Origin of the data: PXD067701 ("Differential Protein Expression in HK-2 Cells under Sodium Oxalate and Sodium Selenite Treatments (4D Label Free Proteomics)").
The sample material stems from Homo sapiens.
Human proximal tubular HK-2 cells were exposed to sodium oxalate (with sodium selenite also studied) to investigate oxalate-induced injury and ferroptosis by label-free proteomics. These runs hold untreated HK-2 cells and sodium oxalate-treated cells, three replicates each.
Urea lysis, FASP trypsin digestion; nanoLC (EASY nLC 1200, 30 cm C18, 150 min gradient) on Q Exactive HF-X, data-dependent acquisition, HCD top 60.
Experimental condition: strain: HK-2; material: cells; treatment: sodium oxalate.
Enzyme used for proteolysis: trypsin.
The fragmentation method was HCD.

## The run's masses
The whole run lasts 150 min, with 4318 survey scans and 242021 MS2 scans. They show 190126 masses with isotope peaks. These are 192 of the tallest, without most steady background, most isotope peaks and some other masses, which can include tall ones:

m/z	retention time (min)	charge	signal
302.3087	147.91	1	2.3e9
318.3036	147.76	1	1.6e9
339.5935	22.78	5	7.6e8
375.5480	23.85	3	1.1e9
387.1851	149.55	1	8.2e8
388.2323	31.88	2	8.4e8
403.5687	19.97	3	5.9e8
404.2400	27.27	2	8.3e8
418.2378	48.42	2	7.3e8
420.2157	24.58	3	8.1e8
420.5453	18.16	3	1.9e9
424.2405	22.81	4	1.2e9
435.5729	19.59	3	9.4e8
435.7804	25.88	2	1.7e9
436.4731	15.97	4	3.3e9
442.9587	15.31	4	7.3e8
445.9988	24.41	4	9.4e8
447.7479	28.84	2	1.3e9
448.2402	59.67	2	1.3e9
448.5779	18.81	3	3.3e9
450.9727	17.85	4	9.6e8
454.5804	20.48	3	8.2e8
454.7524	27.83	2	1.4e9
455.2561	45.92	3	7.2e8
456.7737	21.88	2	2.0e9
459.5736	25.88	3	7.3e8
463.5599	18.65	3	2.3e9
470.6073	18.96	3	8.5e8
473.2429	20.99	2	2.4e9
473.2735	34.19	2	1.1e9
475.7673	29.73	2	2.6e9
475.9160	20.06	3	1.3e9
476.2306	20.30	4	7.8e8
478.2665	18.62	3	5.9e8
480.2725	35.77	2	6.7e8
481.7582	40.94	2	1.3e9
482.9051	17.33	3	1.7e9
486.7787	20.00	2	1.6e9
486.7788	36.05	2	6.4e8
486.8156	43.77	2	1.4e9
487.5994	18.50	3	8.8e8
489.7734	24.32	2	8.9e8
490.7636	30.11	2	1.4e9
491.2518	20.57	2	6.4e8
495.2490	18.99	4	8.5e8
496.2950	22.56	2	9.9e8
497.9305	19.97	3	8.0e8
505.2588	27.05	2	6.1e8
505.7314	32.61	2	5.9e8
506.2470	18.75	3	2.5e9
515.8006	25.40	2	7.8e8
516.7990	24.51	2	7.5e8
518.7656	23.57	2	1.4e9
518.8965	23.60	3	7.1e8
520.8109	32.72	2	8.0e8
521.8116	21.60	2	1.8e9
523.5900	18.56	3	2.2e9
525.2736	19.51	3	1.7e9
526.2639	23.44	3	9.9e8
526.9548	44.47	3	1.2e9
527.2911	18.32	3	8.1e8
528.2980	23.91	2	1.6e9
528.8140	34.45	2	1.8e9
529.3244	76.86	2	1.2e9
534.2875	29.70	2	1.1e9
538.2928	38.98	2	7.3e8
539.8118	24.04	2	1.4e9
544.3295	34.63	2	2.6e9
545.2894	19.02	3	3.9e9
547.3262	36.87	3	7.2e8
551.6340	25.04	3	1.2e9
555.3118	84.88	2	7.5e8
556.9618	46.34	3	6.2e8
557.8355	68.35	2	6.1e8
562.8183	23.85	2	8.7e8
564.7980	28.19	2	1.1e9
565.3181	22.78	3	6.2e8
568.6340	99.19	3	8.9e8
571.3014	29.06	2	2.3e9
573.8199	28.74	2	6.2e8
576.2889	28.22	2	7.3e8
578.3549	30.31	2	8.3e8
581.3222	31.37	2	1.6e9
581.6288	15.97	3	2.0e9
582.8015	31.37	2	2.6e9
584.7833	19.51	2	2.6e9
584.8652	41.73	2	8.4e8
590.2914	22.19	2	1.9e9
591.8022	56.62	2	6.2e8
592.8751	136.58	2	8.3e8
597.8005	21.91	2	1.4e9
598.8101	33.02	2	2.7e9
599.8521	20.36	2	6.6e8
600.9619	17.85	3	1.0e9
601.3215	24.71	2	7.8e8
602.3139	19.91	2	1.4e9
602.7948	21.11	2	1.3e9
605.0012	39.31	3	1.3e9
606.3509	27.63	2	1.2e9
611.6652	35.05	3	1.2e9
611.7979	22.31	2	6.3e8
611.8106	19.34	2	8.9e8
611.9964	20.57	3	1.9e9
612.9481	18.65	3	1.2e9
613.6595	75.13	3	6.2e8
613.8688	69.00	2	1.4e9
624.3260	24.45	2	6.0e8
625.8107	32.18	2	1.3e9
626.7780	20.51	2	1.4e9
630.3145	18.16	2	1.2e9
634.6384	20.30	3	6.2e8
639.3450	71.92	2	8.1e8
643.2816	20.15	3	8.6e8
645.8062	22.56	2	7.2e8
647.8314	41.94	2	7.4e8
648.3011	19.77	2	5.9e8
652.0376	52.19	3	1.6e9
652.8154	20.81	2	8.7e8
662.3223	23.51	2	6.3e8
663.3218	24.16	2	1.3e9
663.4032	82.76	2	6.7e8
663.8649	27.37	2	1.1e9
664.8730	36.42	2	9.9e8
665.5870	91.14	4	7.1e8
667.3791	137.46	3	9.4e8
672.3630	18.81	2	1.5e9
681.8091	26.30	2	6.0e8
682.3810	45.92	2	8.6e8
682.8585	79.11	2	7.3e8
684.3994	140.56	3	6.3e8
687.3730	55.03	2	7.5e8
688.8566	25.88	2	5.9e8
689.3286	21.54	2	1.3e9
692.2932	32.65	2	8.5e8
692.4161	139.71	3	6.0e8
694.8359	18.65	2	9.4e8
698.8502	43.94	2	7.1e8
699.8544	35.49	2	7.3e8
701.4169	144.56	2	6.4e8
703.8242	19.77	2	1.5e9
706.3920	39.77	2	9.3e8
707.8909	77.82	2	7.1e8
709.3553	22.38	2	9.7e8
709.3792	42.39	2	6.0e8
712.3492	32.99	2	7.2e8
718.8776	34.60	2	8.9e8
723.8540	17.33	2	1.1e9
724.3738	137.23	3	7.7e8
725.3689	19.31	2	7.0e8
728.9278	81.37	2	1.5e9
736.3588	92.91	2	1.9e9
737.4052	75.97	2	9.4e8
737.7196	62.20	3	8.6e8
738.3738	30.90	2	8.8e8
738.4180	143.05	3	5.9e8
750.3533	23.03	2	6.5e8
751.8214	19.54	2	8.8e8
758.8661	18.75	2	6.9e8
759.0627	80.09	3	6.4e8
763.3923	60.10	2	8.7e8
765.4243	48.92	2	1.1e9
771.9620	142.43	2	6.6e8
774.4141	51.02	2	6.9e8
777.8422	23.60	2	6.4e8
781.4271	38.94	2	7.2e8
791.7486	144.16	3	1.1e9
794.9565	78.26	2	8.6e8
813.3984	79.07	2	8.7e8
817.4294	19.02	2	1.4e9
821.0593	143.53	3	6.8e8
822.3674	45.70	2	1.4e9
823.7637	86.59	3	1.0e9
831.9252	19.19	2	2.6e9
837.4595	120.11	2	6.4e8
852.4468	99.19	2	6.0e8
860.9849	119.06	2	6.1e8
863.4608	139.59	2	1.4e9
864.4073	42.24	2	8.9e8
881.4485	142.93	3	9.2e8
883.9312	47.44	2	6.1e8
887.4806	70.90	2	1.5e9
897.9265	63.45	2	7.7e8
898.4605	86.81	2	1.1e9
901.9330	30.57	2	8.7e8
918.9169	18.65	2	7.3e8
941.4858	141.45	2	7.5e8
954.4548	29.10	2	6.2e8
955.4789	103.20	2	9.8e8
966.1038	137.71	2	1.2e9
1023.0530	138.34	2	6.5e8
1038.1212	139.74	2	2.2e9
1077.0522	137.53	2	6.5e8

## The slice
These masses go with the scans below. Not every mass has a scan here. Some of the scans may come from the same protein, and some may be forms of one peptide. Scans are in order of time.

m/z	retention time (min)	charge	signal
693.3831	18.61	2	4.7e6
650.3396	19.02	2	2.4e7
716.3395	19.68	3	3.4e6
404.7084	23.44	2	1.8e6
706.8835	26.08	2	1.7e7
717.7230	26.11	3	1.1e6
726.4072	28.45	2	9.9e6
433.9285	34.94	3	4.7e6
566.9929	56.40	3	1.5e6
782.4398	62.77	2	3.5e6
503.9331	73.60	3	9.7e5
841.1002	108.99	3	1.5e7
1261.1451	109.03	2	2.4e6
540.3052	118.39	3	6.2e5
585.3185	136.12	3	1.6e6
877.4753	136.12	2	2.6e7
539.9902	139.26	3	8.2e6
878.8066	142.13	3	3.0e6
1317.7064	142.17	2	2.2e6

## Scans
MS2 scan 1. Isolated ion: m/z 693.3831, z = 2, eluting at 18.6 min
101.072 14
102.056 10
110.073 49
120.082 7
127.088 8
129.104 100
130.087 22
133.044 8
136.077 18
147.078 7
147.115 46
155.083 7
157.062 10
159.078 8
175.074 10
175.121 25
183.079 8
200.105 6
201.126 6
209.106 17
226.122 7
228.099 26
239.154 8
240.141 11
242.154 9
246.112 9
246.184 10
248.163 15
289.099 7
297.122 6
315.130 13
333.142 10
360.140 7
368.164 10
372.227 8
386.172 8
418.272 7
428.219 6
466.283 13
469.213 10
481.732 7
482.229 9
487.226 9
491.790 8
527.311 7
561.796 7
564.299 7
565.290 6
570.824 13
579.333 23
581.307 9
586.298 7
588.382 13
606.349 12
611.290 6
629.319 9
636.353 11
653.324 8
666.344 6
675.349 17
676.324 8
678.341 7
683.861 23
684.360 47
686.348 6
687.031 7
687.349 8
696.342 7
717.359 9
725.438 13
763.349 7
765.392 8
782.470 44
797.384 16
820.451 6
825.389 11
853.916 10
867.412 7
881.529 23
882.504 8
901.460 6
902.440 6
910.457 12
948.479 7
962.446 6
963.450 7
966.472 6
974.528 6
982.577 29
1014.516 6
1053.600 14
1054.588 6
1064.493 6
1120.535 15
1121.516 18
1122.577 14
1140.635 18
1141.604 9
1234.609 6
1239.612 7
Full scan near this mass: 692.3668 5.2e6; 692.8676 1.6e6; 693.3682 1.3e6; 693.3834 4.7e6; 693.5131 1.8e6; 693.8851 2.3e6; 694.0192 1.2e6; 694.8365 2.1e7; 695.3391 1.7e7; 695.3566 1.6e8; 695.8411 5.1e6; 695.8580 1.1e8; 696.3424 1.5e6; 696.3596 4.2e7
Possible identities:
* SSASATVGHGLTAVK	99%
Protein: Protein NOXP20 (FAM114A1, Q8IWE2)
Fragment matches: 110.073 (imm H) | 129.104 (y1-H2O) | 130.087 (y1-NH3) | 147.078 (a2) | 147.115 (y1) | 157.062 (b2-H2O) | 175.074 (b2) | 228.099 (b3-H2O) | 246.112 (b3) | 246.184 (y2) | 315.130 (b4-H2O) | 333.142 (b4) | 386.172 (b5-H2O) | 418.272 (y4) | 487.226 (b6-H2O) | 491.790 (y10 2+) | 527.311 (y11 2+) | 561.796 (b13-H2O 2+) | 570.824 (y12 2+) | 586.298 (b7-H2O) | 588.382 (y6) | 606.349 (y13 2+) | 684.360 (prec-H2O 2+) | 725.438 (y7) | 782.470 (y8) | 881.529 (y9) | 982.577 (y10) | 1053.600 (y11) | 1122.577 (b13-H2O) | 1140.635 (y12) | 1239.612 (b14)

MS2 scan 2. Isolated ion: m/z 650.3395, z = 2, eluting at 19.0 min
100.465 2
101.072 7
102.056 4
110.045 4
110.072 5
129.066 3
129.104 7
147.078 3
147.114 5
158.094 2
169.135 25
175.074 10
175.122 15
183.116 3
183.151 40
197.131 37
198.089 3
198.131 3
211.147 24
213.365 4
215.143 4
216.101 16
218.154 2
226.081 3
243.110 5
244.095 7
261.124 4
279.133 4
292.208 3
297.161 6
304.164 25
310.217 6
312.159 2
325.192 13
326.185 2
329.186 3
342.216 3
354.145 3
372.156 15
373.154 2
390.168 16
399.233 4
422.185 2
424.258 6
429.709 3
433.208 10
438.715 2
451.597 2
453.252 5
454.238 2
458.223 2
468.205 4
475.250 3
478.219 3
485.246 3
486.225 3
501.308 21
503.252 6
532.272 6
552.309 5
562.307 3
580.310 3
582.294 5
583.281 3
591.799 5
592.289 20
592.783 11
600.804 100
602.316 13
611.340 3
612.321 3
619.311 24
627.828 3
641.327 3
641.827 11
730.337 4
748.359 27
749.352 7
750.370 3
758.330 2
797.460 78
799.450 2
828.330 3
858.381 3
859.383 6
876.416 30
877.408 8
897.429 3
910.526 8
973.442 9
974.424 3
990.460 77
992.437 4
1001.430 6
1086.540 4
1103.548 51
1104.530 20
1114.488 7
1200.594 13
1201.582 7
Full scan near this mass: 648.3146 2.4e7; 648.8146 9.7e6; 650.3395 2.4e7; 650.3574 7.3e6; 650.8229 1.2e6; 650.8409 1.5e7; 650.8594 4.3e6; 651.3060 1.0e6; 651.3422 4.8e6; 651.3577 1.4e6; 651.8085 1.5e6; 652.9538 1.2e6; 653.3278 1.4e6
Possible identities:
* VPLNQESVEER	99%
Protein: Nuclear pore complex protein Nup93 (NUP93, Q8N1F7)
Fragment matches: 101.072 (imm Q) | 102.056 (imm E) | 158.094 (y1-NH3) | 169.135 (a2) | 175.122 (y1) | 183.151 (int(PL-CO)) | 197.131 (b2) | 211.147 (int(PL)) | 243.110 (int(NQ)) | 292.208 (b3-H2O) | 304.164 (y2) | 310.217 (b3) | 325.192 (int(PLN)) | 354.145 (int(NQE-H2O)) | 372.156 (int(NQE)) | 424.258 (b4) | 429.709 (y7-H2O 2+) | 433.208 (y3) | 438.715 (y7 2+) | 453.252 (int(PLNQ)) | 532.272 (y4) | 582.294 (int(PLNQE)) | 591.799 (y10-H2O 2+) | 592.289 (y10-NH3 2+) | 600.804 (y10 2+) | 619.311 (y5) | 641.327 (prec-H2O 2+) | 641.827 (prec-NH3 2+) | 730.337 (y6-H2O) | 748.359 (y6) | 859.383 (y7-NH3) | 876.416 (y7) | 973.442 (y8-NH3) | 990.460 (y8) | 1103.548 (y9) | 1200.594 (y10)

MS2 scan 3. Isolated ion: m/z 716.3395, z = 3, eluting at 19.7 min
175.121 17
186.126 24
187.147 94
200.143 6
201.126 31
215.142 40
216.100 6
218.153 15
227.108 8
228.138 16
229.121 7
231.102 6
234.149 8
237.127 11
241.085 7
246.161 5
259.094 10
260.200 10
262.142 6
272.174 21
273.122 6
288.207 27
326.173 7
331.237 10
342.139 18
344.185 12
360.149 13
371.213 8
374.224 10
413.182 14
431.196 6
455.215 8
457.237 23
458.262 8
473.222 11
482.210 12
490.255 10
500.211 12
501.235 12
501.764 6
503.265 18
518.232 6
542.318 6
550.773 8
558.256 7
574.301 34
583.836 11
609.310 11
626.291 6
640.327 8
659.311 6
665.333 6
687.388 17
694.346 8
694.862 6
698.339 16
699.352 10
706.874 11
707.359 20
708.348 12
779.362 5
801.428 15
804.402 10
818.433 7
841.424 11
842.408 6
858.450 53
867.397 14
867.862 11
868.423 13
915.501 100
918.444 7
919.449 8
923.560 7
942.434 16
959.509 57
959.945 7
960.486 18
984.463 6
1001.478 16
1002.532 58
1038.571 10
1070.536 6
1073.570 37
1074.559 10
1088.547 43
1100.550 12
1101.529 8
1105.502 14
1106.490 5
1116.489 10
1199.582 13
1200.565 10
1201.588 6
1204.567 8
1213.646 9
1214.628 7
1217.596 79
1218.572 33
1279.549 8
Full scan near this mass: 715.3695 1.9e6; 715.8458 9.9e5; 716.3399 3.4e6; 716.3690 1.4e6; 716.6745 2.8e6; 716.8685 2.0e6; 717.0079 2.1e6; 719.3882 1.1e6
Possible identities:
* DIGKPEVEYDC[Carbamidomethyl]DNLQHSK	90%
Protein: E3 ubiquitin-protein ligase TRIM33 (TRIM33, Q9UPN9)
Fragment matches: 201.126 (a2) | 229.121 (b2) | 234.149 (y2) | 371.213 (y3) | 501.235 (y8 2+) | 640.327 (b6) | 841.424 (y7) | 867.397 (y14 2+) | 959.945 (y16 2+) | 1116.489 (y9) | 1279.549 (y10)

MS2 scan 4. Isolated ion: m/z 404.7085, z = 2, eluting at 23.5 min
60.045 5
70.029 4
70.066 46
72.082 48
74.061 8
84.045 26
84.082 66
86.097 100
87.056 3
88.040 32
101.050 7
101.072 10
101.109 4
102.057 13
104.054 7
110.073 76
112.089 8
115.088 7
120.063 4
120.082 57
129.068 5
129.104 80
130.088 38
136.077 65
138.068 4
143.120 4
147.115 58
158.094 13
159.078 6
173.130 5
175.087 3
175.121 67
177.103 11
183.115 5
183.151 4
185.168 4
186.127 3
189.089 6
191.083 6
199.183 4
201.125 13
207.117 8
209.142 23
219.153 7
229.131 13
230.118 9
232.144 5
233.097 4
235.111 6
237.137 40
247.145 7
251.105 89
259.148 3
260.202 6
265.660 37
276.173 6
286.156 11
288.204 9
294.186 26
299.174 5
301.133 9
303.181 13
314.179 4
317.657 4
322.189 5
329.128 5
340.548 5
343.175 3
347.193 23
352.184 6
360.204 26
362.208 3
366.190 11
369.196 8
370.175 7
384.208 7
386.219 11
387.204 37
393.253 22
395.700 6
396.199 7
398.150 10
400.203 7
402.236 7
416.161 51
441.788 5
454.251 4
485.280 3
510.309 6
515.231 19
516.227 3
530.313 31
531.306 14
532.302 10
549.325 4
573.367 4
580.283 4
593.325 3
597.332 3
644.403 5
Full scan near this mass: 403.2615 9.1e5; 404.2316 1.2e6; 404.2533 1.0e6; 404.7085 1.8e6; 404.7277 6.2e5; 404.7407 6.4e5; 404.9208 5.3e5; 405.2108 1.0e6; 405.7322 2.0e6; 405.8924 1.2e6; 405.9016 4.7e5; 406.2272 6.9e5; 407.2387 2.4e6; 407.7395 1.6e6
Possible identities: not identified

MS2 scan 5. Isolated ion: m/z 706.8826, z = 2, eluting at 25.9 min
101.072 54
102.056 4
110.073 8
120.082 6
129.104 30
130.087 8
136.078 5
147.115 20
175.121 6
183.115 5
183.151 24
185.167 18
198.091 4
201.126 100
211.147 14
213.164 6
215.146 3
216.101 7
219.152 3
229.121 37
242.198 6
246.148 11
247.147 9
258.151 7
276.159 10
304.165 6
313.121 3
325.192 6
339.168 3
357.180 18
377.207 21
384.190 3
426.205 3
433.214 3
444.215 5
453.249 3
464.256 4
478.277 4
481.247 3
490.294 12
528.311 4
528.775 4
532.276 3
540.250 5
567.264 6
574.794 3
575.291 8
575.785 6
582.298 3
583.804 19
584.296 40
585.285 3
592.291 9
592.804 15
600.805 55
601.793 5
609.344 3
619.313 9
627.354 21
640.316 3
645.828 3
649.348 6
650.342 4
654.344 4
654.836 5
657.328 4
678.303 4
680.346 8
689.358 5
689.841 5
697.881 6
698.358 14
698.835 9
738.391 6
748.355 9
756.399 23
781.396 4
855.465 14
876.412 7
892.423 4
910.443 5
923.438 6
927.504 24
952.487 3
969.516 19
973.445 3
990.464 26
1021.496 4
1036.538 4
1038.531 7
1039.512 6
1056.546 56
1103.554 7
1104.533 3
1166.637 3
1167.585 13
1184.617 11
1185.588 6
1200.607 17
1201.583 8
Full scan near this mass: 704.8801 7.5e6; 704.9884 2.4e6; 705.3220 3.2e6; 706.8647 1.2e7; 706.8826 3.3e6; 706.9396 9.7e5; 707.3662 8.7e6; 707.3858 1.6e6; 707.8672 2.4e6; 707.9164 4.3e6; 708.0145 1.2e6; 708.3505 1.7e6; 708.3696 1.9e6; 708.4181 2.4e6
Compared with scan 2, the neutral mass is about 113.09 Da heavier. Shared peaks include scan 2's y4, y5, y6, y7, y8, y9, y10 and y10 2+.
Possible identities:
* LVPLNQESVEER	99%
Protein: Nuclear pore complex protein Nup93 (NUP93, Q8N1F7)
Fragment matches: 101.072 (imm Q) | 102.056 (imm E) | 175.121 (y1) | 185.167 (a2) | 213.164 (b2) | 304.165 (y2) | 433.214 (y3) | 532.276 (y4) | 592.291 (y10-NH3 2+) | 600.805 (y10 2+) | 619.313 (y5) | 650.342 (y11 2+) | 697.881 (prec-H2O 2+) | 698.358 (prec-NH3 2+) | 748.355 (y6) | 876.412 (y7) | 973.445 (y8-NH3) | 990.464 (y8) | 1103.554 (y9) | 1200.607 (y10)

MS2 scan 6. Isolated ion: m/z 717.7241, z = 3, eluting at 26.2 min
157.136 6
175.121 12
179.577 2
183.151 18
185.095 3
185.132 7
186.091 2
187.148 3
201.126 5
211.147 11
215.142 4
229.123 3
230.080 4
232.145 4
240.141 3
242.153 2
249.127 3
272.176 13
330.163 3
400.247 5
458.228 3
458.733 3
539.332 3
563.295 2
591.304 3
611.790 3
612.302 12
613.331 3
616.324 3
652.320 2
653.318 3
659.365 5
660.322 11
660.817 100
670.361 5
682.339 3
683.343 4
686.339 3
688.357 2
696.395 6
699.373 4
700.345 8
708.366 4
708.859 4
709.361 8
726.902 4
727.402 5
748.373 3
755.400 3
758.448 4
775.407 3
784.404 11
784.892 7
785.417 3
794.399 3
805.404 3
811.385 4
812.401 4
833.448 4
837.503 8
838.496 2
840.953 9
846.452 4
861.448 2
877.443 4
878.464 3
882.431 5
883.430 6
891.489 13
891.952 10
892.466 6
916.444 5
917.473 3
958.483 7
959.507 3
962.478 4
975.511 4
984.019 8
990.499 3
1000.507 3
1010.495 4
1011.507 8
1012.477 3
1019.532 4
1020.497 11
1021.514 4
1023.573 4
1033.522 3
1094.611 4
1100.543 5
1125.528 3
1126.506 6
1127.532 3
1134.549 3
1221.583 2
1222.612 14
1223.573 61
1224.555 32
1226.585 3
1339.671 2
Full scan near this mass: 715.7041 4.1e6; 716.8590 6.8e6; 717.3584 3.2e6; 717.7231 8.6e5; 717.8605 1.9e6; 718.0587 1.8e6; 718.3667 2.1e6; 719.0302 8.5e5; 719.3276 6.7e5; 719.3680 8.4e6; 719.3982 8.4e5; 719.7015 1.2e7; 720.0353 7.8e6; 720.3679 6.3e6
Possible identities:
* LAGQTLDINMAGEPKPDRPK	90%
Protein: RNA-binding protein Raly (RALY, Q9UKM9)
Fragment matches: 157.136 (a2) | 185.132 (b2) | 242.153 (b3) | 613.331 (y11 2+) | 670.361 (y12 2+) | 682.339 (b7-NH3) | 699.373 (b7) | 726.902 (y13 2+) | 727.402 (y13 2+ 13C) | 775.407 (y14-H2O 2+) | 784.404 (y14 2+) | 837.503 (y7) | 840.953 (y15 2+) | 891.489 (y16 2+) | 975.511 (y18-NH3 2+) | 984.019 (y18 2+) | 1019.532 (y19 2+) | 1023.573 (y9) | 1094.611 (y10)

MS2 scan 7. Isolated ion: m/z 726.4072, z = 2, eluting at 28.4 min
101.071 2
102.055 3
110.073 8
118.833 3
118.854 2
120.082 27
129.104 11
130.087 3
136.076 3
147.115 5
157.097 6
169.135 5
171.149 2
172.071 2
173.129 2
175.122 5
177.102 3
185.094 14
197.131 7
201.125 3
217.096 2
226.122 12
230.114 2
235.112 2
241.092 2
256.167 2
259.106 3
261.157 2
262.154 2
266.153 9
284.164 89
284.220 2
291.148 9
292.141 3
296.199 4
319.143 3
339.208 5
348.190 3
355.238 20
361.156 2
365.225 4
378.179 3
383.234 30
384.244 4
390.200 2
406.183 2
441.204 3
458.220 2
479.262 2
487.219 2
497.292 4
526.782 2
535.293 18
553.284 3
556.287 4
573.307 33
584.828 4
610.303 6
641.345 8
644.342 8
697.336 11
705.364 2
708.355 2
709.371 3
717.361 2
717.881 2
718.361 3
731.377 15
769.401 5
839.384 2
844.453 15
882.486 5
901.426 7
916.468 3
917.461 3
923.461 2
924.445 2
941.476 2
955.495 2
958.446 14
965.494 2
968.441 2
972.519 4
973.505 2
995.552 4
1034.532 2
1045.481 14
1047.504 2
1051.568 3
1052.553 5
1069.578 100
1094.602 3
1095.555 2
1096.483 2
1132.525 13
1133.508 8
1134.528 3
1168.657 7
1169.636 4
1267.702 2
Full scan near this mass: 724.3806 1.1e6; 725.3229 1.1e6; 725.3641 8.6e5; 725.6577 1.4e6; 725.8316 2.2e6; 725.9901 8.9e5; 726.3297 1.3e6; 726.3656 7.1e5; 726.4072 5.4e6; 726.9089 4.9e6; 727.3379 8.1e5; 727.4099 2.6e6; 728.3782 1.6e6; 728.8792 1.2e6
Possible identities:
* SPVVPQISAPQSNK	99%
Protein: Nuclear pore complex protein Nup93 (NUP93, Q8N1F7)
Fragment matches: 101.071 (imm Q) | 129.104 (y1-H2O) | 130.087 (y1-NH3) | 147.115 (y1) | 157.097 (a2) | 169.135 (int(PV-CO)) | 173.129 (int(IS-CO)) | 185.094 (b2) | 197.131 (int(PV)) | 201.125 (int(IS)) | 226.122 (int(PQ)) | 256.167 (a3) | 261.157 (y2) | 266.153 (b3-H2O) | 284.164 (b3) | 296.199 (int(PVV)) | 339.208 (int(PQI)) | 348.190 (y3) | 355.238 (a4) | 365.225 (b4-H2O) | 383.234 (b4) | 526.782 (y10-NH3 2+) | 535.293 (y10 2+) | 556.287 (y5-NH3) | 573.307 (y5) | 584.828 (y11 2+) | 644.342 (y6) | 717.881 (prec-NH3 2+) | 731.377 (y7) | 844.453 (y8) | 955.495 (y9-NH3) | 972.519 (y9) | 1051.568 (y10-H2O) | 1052.553 (y10-NH3) | 1069.578 (y10) | 1168.657 (y11) | 1267.702 (y12)

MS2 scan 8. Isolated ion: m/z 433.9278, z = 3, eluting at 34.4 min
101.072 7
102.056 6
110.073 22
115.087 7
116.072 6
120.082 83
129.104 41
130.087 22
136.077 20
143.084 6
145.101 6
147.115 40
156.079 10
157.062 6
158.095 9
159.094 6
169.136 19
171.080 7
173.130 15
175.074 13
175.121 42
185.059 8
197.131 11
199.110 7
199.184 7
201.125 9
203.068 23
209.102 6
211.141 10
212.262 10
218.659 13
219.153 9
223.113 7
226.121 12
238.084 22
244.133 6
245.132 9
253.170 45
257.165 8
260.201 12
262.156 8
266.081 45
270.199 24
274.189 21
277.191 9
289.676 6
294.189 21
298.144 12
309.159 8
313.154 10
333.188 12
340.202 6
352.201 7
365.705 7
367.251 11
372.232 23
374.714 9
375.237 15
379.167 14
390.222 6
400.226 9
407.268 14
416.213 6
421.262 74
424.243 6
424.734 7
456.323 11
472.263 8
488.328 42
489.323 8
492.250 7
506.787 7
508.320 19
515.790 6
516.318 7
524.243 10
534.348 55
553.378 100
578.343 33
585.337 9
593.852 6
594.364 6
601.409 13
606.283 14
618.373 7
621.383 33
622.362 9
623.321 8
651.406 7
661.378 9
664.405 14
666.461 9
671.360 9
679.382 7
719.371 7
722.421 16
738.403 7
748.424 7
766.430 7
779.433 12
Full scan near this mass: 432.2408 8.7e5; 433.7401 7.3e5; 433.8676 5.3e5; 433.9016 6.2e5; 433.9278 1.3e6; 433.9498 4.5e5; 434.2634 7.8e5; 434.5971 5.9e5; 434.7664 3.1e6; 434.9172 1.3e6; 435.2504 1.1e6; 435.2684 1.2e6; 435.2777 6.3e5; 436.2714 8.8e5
Possible identities:
* LRPPNTSLFVR	99%
Protein: Serine/arginine-rich splicing factor 10 (SRSF10, O75494)
Fragment matches: 120.082 (imm F) | 158.095 (y1-NH3) | 175.121 (y1) | 253.170 (b2-NH3) | 257.165 (y2-NH3) | 270.199 (b2) | 274.189 (y2) | 289.676 (b5 2+) | 309.159 (int(PPN)) | 313.154 (int(PNT)) | 340.202 (b6 2+) | 367.251 (b3) | 374.714 (b7-H2O 2+) | 421.262 (y3) | 506.787 (y9-H2O 2+) | 515.790 (y9 2+) | 534.348 (y4) | 578.343 (b5) | 585.337 (y10-NH3 2+) | 593.852 (y10 2+) | 621.383 (y5) | 661.378 (b6-H2O) | 679.382 (b6) | 722.421 (y6) | 748.424 (b7-H2O) | 766.430 (b7)

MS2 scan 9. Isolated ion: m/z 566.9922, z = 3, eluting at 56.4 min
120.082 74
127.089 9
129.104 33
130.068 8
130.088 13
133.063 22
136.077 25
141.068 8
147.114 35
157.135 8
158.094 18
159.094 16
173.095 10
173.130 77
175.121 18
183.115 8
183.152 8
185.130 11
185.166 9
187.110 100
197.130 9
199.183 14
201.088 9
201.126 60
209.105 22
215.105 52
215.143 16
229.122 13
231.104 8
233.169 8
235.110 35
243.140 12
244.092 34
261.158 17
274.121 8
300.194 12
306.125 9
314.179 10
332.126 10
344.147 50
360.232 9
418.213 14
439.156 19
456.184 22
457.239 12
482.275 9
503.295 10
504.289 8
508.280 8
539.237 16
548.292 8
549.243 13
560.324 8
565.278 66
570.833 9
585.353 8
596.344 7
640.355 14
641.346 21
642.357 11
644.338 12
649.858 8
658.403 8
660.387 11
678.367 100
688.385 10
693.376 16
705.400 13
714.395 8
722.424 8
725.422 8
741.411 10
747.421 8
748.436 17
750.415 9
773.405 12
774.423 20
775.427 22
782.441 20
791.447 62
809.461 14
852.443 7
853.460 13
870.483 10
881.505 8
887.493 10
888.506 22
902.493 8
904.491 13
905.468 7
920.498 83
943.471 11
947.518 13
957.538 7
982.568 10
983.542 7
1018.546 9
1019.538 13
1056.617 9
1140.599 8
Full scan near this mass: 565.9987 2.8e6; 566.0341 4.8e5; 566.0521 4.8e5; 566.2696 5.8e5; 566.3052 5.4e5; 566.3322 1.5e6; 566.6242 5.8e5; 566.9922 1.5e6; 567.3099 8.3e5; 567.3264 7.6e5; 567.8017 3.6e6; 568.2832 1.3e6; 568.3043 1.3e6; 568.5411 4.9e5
Compared with scan 1, the neutral mass is about 313.20 Da heavier. The peaks in common include that scan's y1, y7, y10 and y12 2+.
Possible identities:
* SLLSSASATVGHGLTAVK	99%
Protein: Protein NOXP20 (FAM114A1, Q8IWE2)
Fragment matches: 129.104 (y1-H2O) | 130.088 (y1-NH3) | 147.114 (y1) | 173.130 (a2) | 183.115 (b2-H2O) | 201.126 (b2) | 300.194 (y3-NH3) | 570.833 (y12 2+) | 641.346 (b14 2+) | 649.858 (y14 2+) | 693.376 (y15 2+) | 725.422 (y7) | 741.411 (y16-NH3 2+) | 782.441 (y8) | 881.505 (y9) | 982.568 (y10)

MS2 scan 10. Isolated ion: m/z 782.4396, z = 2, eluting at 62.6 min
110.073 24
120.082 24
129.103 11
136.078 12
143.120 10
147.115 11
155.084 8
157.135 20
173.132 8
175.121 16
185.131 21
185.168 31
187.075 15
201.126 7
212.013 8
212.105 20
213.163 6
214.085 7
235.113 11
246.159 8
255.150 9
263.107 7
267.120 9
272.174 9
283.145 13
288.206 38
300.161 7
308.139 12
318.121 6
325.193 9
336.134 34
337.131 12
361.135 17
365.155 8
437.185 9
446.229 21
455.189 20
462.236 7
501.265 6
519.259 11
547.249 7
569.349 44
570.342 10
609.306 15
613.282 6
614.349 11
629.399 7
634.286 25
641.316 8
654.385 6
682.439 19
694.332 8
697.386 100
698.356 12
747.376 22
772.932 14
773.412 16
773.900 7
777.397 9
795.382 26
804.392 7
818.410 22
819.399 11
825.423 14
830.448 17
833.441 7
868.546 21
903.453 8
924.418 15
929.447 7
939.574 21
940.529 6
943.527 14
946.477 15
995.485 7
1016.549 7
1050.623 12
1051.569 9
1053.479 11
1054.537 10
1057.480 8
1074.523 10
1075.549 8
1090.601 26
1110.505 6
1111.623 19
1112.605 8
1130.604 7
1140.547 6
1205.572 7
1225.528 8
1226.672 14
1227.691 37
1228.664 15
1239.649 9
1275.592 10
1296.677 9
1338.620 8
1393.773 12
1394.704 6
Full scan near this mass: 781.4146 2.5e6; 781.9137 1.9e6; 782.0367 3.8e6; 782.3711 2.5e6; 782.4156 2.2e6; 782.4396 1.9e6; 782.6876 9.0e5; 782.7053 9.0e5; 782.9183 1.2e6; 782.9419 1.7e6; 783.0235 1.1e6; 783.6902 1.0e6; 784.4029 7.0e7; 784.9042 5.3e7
Possible identities:
* AVPGGAGDASVLPSLPR	99%
Protein: Regulator of microtubule dynamics protein 3 (RMDN3, Q96TC7)
Fragment matches: 143.120 (a2) | 175.121 (y1) | 212.105 (int(PGG)) | 255.150 (y2-NH3) | 272.174 (y2) | 283.145 (int(PGGA)) | 325.193 (b4) | 569.349 (y5) | 682.439 (y6) | 697.386 (y15 2+) | 868.546 (y8) | 939.574 (y9) | 1111.623 (y11) | 1393.773 (y15)

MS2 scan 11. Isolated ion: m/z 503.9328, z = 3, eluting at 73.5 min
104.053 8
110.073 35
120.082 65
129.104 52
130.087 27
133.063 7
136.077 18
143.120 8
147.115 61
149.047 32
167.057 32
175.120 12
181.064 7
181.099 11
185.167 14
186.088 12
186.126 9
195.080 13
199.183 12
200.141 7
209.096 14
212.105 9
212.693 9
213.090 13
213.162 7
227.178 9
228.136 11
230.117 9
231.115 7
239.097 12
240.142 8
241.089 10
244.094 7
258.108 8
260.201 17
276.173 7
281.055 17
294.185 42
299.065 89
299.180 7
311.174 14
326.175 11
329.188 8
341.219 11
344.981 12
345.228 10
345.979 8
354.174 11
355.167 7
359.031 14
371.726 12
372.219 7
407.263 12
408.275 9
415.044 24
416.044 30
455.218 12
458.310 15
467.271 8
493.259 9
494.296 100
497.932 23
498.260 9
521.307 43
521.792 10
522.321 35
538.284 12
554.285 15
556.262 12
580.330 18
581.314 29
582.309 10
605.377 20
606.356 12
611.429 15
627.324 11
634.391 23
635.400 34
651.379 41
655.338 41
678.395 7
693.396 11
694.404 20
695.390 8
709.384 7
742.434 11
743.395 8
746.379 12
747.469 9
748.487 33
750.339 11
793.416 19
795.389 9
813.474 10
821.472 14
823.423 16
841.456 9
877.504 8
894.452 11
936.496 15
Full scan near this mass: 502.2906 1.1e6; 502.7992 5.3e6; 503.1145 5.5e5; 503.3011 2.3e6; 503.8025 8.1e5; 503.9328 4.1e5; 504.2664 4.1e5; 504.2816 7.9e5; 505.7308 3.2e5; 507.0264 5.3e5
Possible identities:
* QPENPMAHFLLGR	70%
Protein: Regulator of microtubule dynamics protein 3 (RMDN3, Q96TC7), if the peptide is right
Fragment matches: 104.053 (imm M) | 110.073 (imm H) | 120.082 (imm F) | 175.120 (y1) | 209.096 (b2-NH3) | 345.228 (y3) | 355.167 (b3) | 371.726 (y6 2+) | 458.310 (y4) | 497.932 (prec-H2O 3+) | 498.260 (prec-NH3 3+) | 605.377 (y5) | 742.434 (y6) | 750.339 (b7-H2O) | 813.474 (y7)

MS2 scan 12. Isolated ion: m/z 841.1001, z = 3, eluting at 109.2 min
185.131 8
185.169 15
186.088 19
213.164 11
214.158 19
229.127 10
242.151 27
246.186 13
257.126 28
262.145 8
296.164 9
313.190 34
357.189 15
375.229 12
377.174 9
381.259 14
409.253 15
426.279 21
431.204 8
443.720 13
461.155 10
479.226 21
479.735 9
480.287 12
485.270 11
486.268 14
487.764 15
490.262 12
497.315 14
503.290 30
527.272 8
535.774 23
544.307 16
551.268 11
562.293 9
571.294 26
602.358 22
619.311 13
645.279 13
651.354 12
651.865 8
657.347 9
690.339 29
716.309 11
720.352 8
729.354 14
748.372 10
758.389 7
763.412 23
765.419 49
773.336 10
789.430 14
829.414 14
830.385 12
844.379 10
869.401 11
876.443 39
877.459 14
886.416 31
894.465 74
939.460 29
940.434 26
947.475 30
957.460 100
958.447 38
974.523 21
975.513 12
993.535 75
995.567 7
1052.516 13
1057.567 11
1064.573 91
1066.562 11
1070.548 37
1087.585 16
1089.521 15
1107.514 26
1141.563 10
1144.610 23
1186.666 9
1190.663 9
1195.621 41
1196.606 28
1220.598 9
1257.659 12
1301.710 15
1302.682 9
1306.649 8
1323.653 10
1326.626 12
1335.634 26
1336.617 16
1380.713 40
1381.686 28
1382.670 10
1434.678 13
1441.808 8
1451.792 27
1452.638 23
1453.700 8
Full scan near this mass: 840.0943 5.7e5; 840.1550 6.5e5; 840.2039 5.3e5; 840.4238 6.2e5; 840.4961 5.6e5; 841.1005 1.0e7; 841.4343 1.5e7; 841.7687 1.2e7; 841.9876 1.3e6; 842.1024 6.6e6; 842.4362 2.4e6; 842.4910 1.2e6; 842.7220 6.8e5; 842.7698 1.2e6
Possible identities:
* IVN[Deamidated]GHLQPNLVDLC[Carbamidomethyl]ASVAELDDK	90%
* IVNGHLQ[Deamidated]PNLVDLC[Carbamidomethyl]ASVAELDDK	5%
Localization is not certain.
Protein: Nuclear pore complex protein Nup93 (NUP93, Q8N1F7)
Fragment matches for the leading candidate: 185.169 (a2) | 213.164 (b2) | 262.145 (y2) | 377.174 (y3) | 487.764 (b9 2+) | 490.262 (y4) | 544.307 (b10 2+) | 619.311 (y5) | 651.354 (b12 2+) | 690.339 (y6) | 763.412 (b7) | 876.443 (y8) | 947.475 (y9) | 974.523 (b9) | 1064.573 (b20-NH3 2+) | 1070.548 (b10-NH3) | 1087.585 (b10) | 1089.521 (y10-H2O) | 1107.514 (y10) | 1186.666 (b11) | 1195.621 (y22-H2O 2+) | 1220.598 (y11) | 1301.710 (b12) | 1335.634 (y12) | 1434.678 (y13)

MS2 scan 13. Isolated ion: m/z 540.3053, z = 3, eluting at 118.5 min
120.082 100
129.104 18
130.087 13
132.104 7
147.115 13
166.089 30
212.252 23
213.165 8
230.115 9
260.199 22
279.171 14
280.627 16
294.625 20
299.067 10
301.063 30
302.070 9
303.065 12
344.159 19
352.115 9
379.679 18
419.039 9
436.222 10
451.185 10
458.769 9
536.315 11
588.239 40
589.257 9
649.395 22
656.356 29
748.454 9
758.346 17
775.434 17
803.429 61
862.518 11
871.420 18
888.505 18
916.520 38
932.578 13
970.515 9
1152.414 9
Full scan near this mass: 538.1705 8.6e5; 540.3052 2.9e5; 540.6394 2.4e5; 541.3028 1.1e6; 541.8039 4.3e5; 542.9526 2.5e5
Possible identities:
* C[Pyro-carbamidomethyl]HAVHVALVLFELK	70%
Protein: Nuclear pore complex protein Nup93 (NUP93, Q8N1F7), if the peptide is right
Fragment matches: 120.082 (imm F) | 129.104 (y1-H2O) | 130.087 (y1-NH3) | 147.115 (y1) | 260.199 (y2) | 294.625 (b5 2+) | 344.159 (b6 2+) | 352.115 (b3) | 379.679 (b7 2+) | 436.222 (b8 2+) | 451.185 (b4) | 536.315 (y4) | 588.239 (b5) | 649.395 (y5) | 748.454 (y6) | 758.346 (b7) | 871.420 (b8) | 932.578 (y8) | 970.515 (b9)

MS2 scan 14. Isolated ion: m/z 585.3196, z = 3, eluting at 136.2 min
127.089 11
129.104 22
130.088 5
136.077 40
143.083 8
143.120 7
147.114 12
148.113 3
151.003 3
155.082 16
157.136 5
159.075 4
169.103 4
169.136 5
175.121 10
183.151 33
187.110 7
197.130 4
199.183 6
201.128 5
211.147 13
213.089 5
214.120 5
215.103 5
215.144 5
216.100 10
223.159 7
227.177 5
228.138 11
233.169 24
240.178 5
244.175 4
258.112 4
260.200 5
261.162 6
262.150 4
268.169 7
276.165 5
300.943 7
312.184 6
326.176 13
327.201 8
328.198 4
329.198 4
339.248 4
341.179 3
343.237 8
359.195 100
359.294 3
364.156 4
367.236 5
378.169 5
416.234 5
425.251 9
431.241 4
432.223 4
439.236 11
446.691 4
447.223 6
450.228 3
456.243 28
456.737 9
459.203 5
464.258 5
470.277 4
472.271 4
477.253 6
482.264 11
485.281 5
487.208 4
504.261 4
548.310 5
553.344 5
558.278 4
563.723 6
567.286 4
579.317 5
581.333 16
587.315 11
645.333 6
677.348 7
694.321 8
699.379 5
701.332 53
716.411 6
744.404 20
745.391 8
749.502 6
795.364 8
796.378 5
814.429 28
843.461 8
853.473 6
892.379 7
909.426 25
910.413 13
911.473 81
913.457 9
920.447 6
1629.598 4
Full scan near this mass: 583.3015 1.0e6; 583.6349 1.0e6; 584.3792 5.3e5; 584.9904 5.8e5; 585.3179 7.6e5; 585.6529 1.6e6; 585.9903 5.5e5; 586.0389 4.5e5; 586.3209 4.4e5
Possible identities:
* GPIVDVYVPLDFYTR	99%
Protein: Serine/arginine-rich splicing factor 10 (SRSF10, O75494)
Fragment matches: 127.089 (a2) | 136.077 (imm Y) | 155.082 (b2) | 175.121 (y1) | 240.178 (a3) | 268.169 (b3) | 276.165 (y2) | 326.176 (int(PLD)) | 367.236 (b4) | 378.169 (int(DVY)) | 439.236 (y3) | 447.223 (y7-H2O 2+) | 456.243 (y7 2+) | 464.258 (b5-H2O) | 482.264 (b5) | 553.344 (a6) | 579.317 (prec-H2O 3+) | 581.333 (b6) | 587.315 (y9 2+) | 701.332 (y5) | 744.404 (b7) | 814.429 (y6) | 843.461 (b8) | 911.473 (y7)

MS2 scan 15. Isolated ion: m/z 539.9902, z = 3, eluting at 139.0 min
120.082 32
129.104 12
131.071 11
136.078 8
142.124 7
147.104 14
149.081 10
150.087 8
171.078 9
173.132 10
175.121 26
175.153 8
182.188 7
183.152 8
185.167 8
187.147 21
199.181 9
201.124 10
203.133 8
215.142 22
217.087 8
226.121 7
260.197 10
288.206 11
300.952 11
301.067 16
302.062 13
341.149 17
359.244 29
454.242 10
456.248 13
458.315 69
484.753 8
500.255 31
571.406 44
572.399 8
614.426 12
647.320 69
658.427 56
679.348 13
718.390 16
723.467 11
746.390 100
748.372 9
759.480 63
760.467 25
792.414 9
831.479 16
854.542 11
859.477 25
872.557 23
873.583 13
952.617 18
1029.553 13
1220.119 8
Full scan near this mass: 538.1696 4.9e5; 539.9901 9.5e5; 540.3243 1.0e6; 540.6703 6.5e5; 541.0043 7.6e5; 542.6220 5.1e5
Possible identities:
* DRLDFVLTSLVALR	99%
Protein: Regulator of microtubule dynamics protein 3 (RMDN3, Q96TC7)
Fragment matches: 120.082 (imm F) | 175.121 (y1) | 187.147 (int(LT-CO)) | 201.124 (int(SL)) | 215.142 (int(LT)) | 288.206 (y2) | 359.244 (y3) | 458.315 (y4) | 500.255 (b4) | 647.320 (b5) | 658.427 (y6) | 746.390 (b6) | 759.480 (y7) | 831.479 (a7) | 859.477 (b7) | 872.557 (y8) | 1029.553 (b9-H2O)

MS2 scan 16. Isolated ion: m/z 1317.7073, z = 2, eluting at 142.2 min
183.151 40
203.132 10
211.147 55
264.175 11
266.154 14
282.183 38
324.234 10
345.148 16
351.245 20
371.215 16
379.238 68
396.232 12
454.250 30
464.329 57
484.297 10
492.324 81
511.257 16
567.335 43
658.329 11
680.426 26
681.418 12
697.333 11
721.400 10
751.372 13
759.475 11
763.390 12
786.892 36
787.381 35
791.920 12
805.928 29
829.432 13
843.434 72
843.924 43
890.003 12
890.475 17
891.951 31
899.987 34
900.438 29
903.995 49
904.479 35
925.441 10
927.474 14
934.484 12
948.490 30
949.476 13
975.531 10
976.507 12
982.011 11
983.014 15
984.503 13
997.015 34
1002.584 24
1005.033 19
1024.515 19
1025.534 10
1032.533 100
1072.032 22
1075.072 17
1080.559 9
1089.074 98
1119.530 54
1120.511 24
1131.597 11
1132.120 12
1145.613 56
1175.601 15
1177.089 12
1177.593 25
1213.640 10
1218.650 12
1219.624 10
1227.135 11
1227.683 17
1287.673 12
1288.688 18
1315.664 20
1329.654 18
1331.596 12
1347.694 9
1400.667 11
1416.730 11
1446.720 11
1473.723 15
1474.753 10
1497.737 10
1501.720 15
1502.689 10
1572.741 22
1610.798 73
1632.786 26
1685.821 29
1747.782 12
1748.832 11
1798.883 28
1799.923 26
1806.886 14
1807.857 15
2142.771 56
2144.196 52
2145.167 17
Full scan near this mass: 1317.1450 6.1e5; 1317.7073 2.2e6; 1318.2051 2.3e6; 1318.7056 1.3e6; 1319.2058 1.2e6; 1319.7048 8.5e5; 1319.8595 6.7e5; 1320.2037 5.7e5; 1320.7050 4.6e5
Possible identities:
* LPAPLPGLQDGEVEGHPVWALIYY	99%
Protein: Nuclear pore complex protein Nup93 (NUP93, Q8N1F7)
Fragment matches: 183.151 (a2) | 211.147 (b2) | 264.175 (b3-H2O) | 282.183 (b3) | 345.148 (y2) | 379.238 (b4) | 492.324 (b5) | 759.475 (b8) | 805.928 (b16 2+) | 997.015 (b19 2+) | 1032.533 (b20 2+) | 1072.032 (y19 2+) | 1080.559 (b21-NH3 2+) | 1089.074 (b21 2+) | 1145.613 (b22 2+) | 1177.089 (y21 2+) | 1177.593 (y21 2+ 13C) | 1218.650 (y10) | 1227.135 (b23 2+) | 1287.673 (b13) | 1329.654 (y11-H2O) | 1347.694 (y11) | 1416.730 (b14) | 1446.720 (y12) | 1610.798 (b16) | 1632.786 (y14)

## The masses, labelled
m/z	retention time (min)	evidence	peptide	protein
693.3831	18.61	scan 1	SSASATVGHGLTAVK	FAM114A1
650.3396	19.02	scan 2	VPLNQESVEER	NUP93
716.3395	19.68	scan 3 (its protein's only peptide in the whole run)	DIGKPEVEYDC[Carbamidomethyl]DNLQHSK	TRIM33 (rests on one peptide)
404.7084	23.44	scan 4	not assigned	-
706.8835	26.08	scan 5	LVPLNQESVEER	NUP93
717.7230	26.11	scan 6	LAGQTLDINMAGEPKPDRPK	RALY
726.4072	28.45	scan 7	SPVVPQISAPQSNK	NUP93
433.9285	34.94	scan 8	LRPPNTSLFVR	SRSF10
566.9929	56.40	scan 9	SLLSSASATVGHGLTAVK	FAM114A1
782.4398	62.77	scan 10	AVPGGAGDASVLPSLPR	RMDN3
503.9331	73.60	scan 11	QPENPMAHFLLGR (uncertain)	RMDN3, if the peptide is right
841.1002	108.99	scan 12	IVN[Deamidated]GHLQPNLVDLC[Carbamidomethyl]ASVAELDDK (site uncertain)	NUP93
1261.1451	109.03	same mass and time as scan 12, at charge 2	IVN[Deamidated]GHLQPNLVDLC[Carbamidomethyl]ASVAELDDK (site uncertain)	NUP93
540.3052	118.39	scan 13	C[Pyro-carbamidomethyl]HAVHVALVLFELK (uncertain)	NUP93, if the peptide is right
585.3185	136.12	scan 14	GPIVDVYVPLDFYTR	SRSF10
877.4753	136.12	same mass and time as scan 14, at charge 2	GPIVDVYVPLDFYTR	SRSF10
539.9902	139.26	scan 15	DRLDFVLTSLVALR	RMDN3
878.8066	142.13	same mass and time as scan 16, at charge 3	LPAPLPGLQDGEVEGHPVWALIYY	NUP93
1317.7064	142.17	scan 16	LPAPLPGLQDGEVEGHPVWALIYY	NUP93

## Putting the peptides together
- Scans 1 and 9: 2 peptides of Protein NOXP20 (FAM114A1, Q8IWE2). These scans cover residues 136-153 of its 563 residues.
- Scans 2, 5, 7, 12 and 16: 5 peptides of Nuclear pore complex protein Nup93 (NUP93, Q8N1F7). These scans cover residues 196-218, 301-324, 647-660 and 719-730 of its 819 residues. Scan 13 may belong here too.
- Scans 8 and 14: 2 peptides of Serine/arginine-rich splicing factor 10 (SRSF10, O75494). These scans cover residues 5-15 and 34-48 of its 262 residues.
- Scans 10 and 15: 2 peptides of Regulator of microtubule dynamics protein 3 (RMDN3, Q96TC7). These scans cover residues 68-84 and 92-105 of its 470 residues. Scan 11 may belong here too.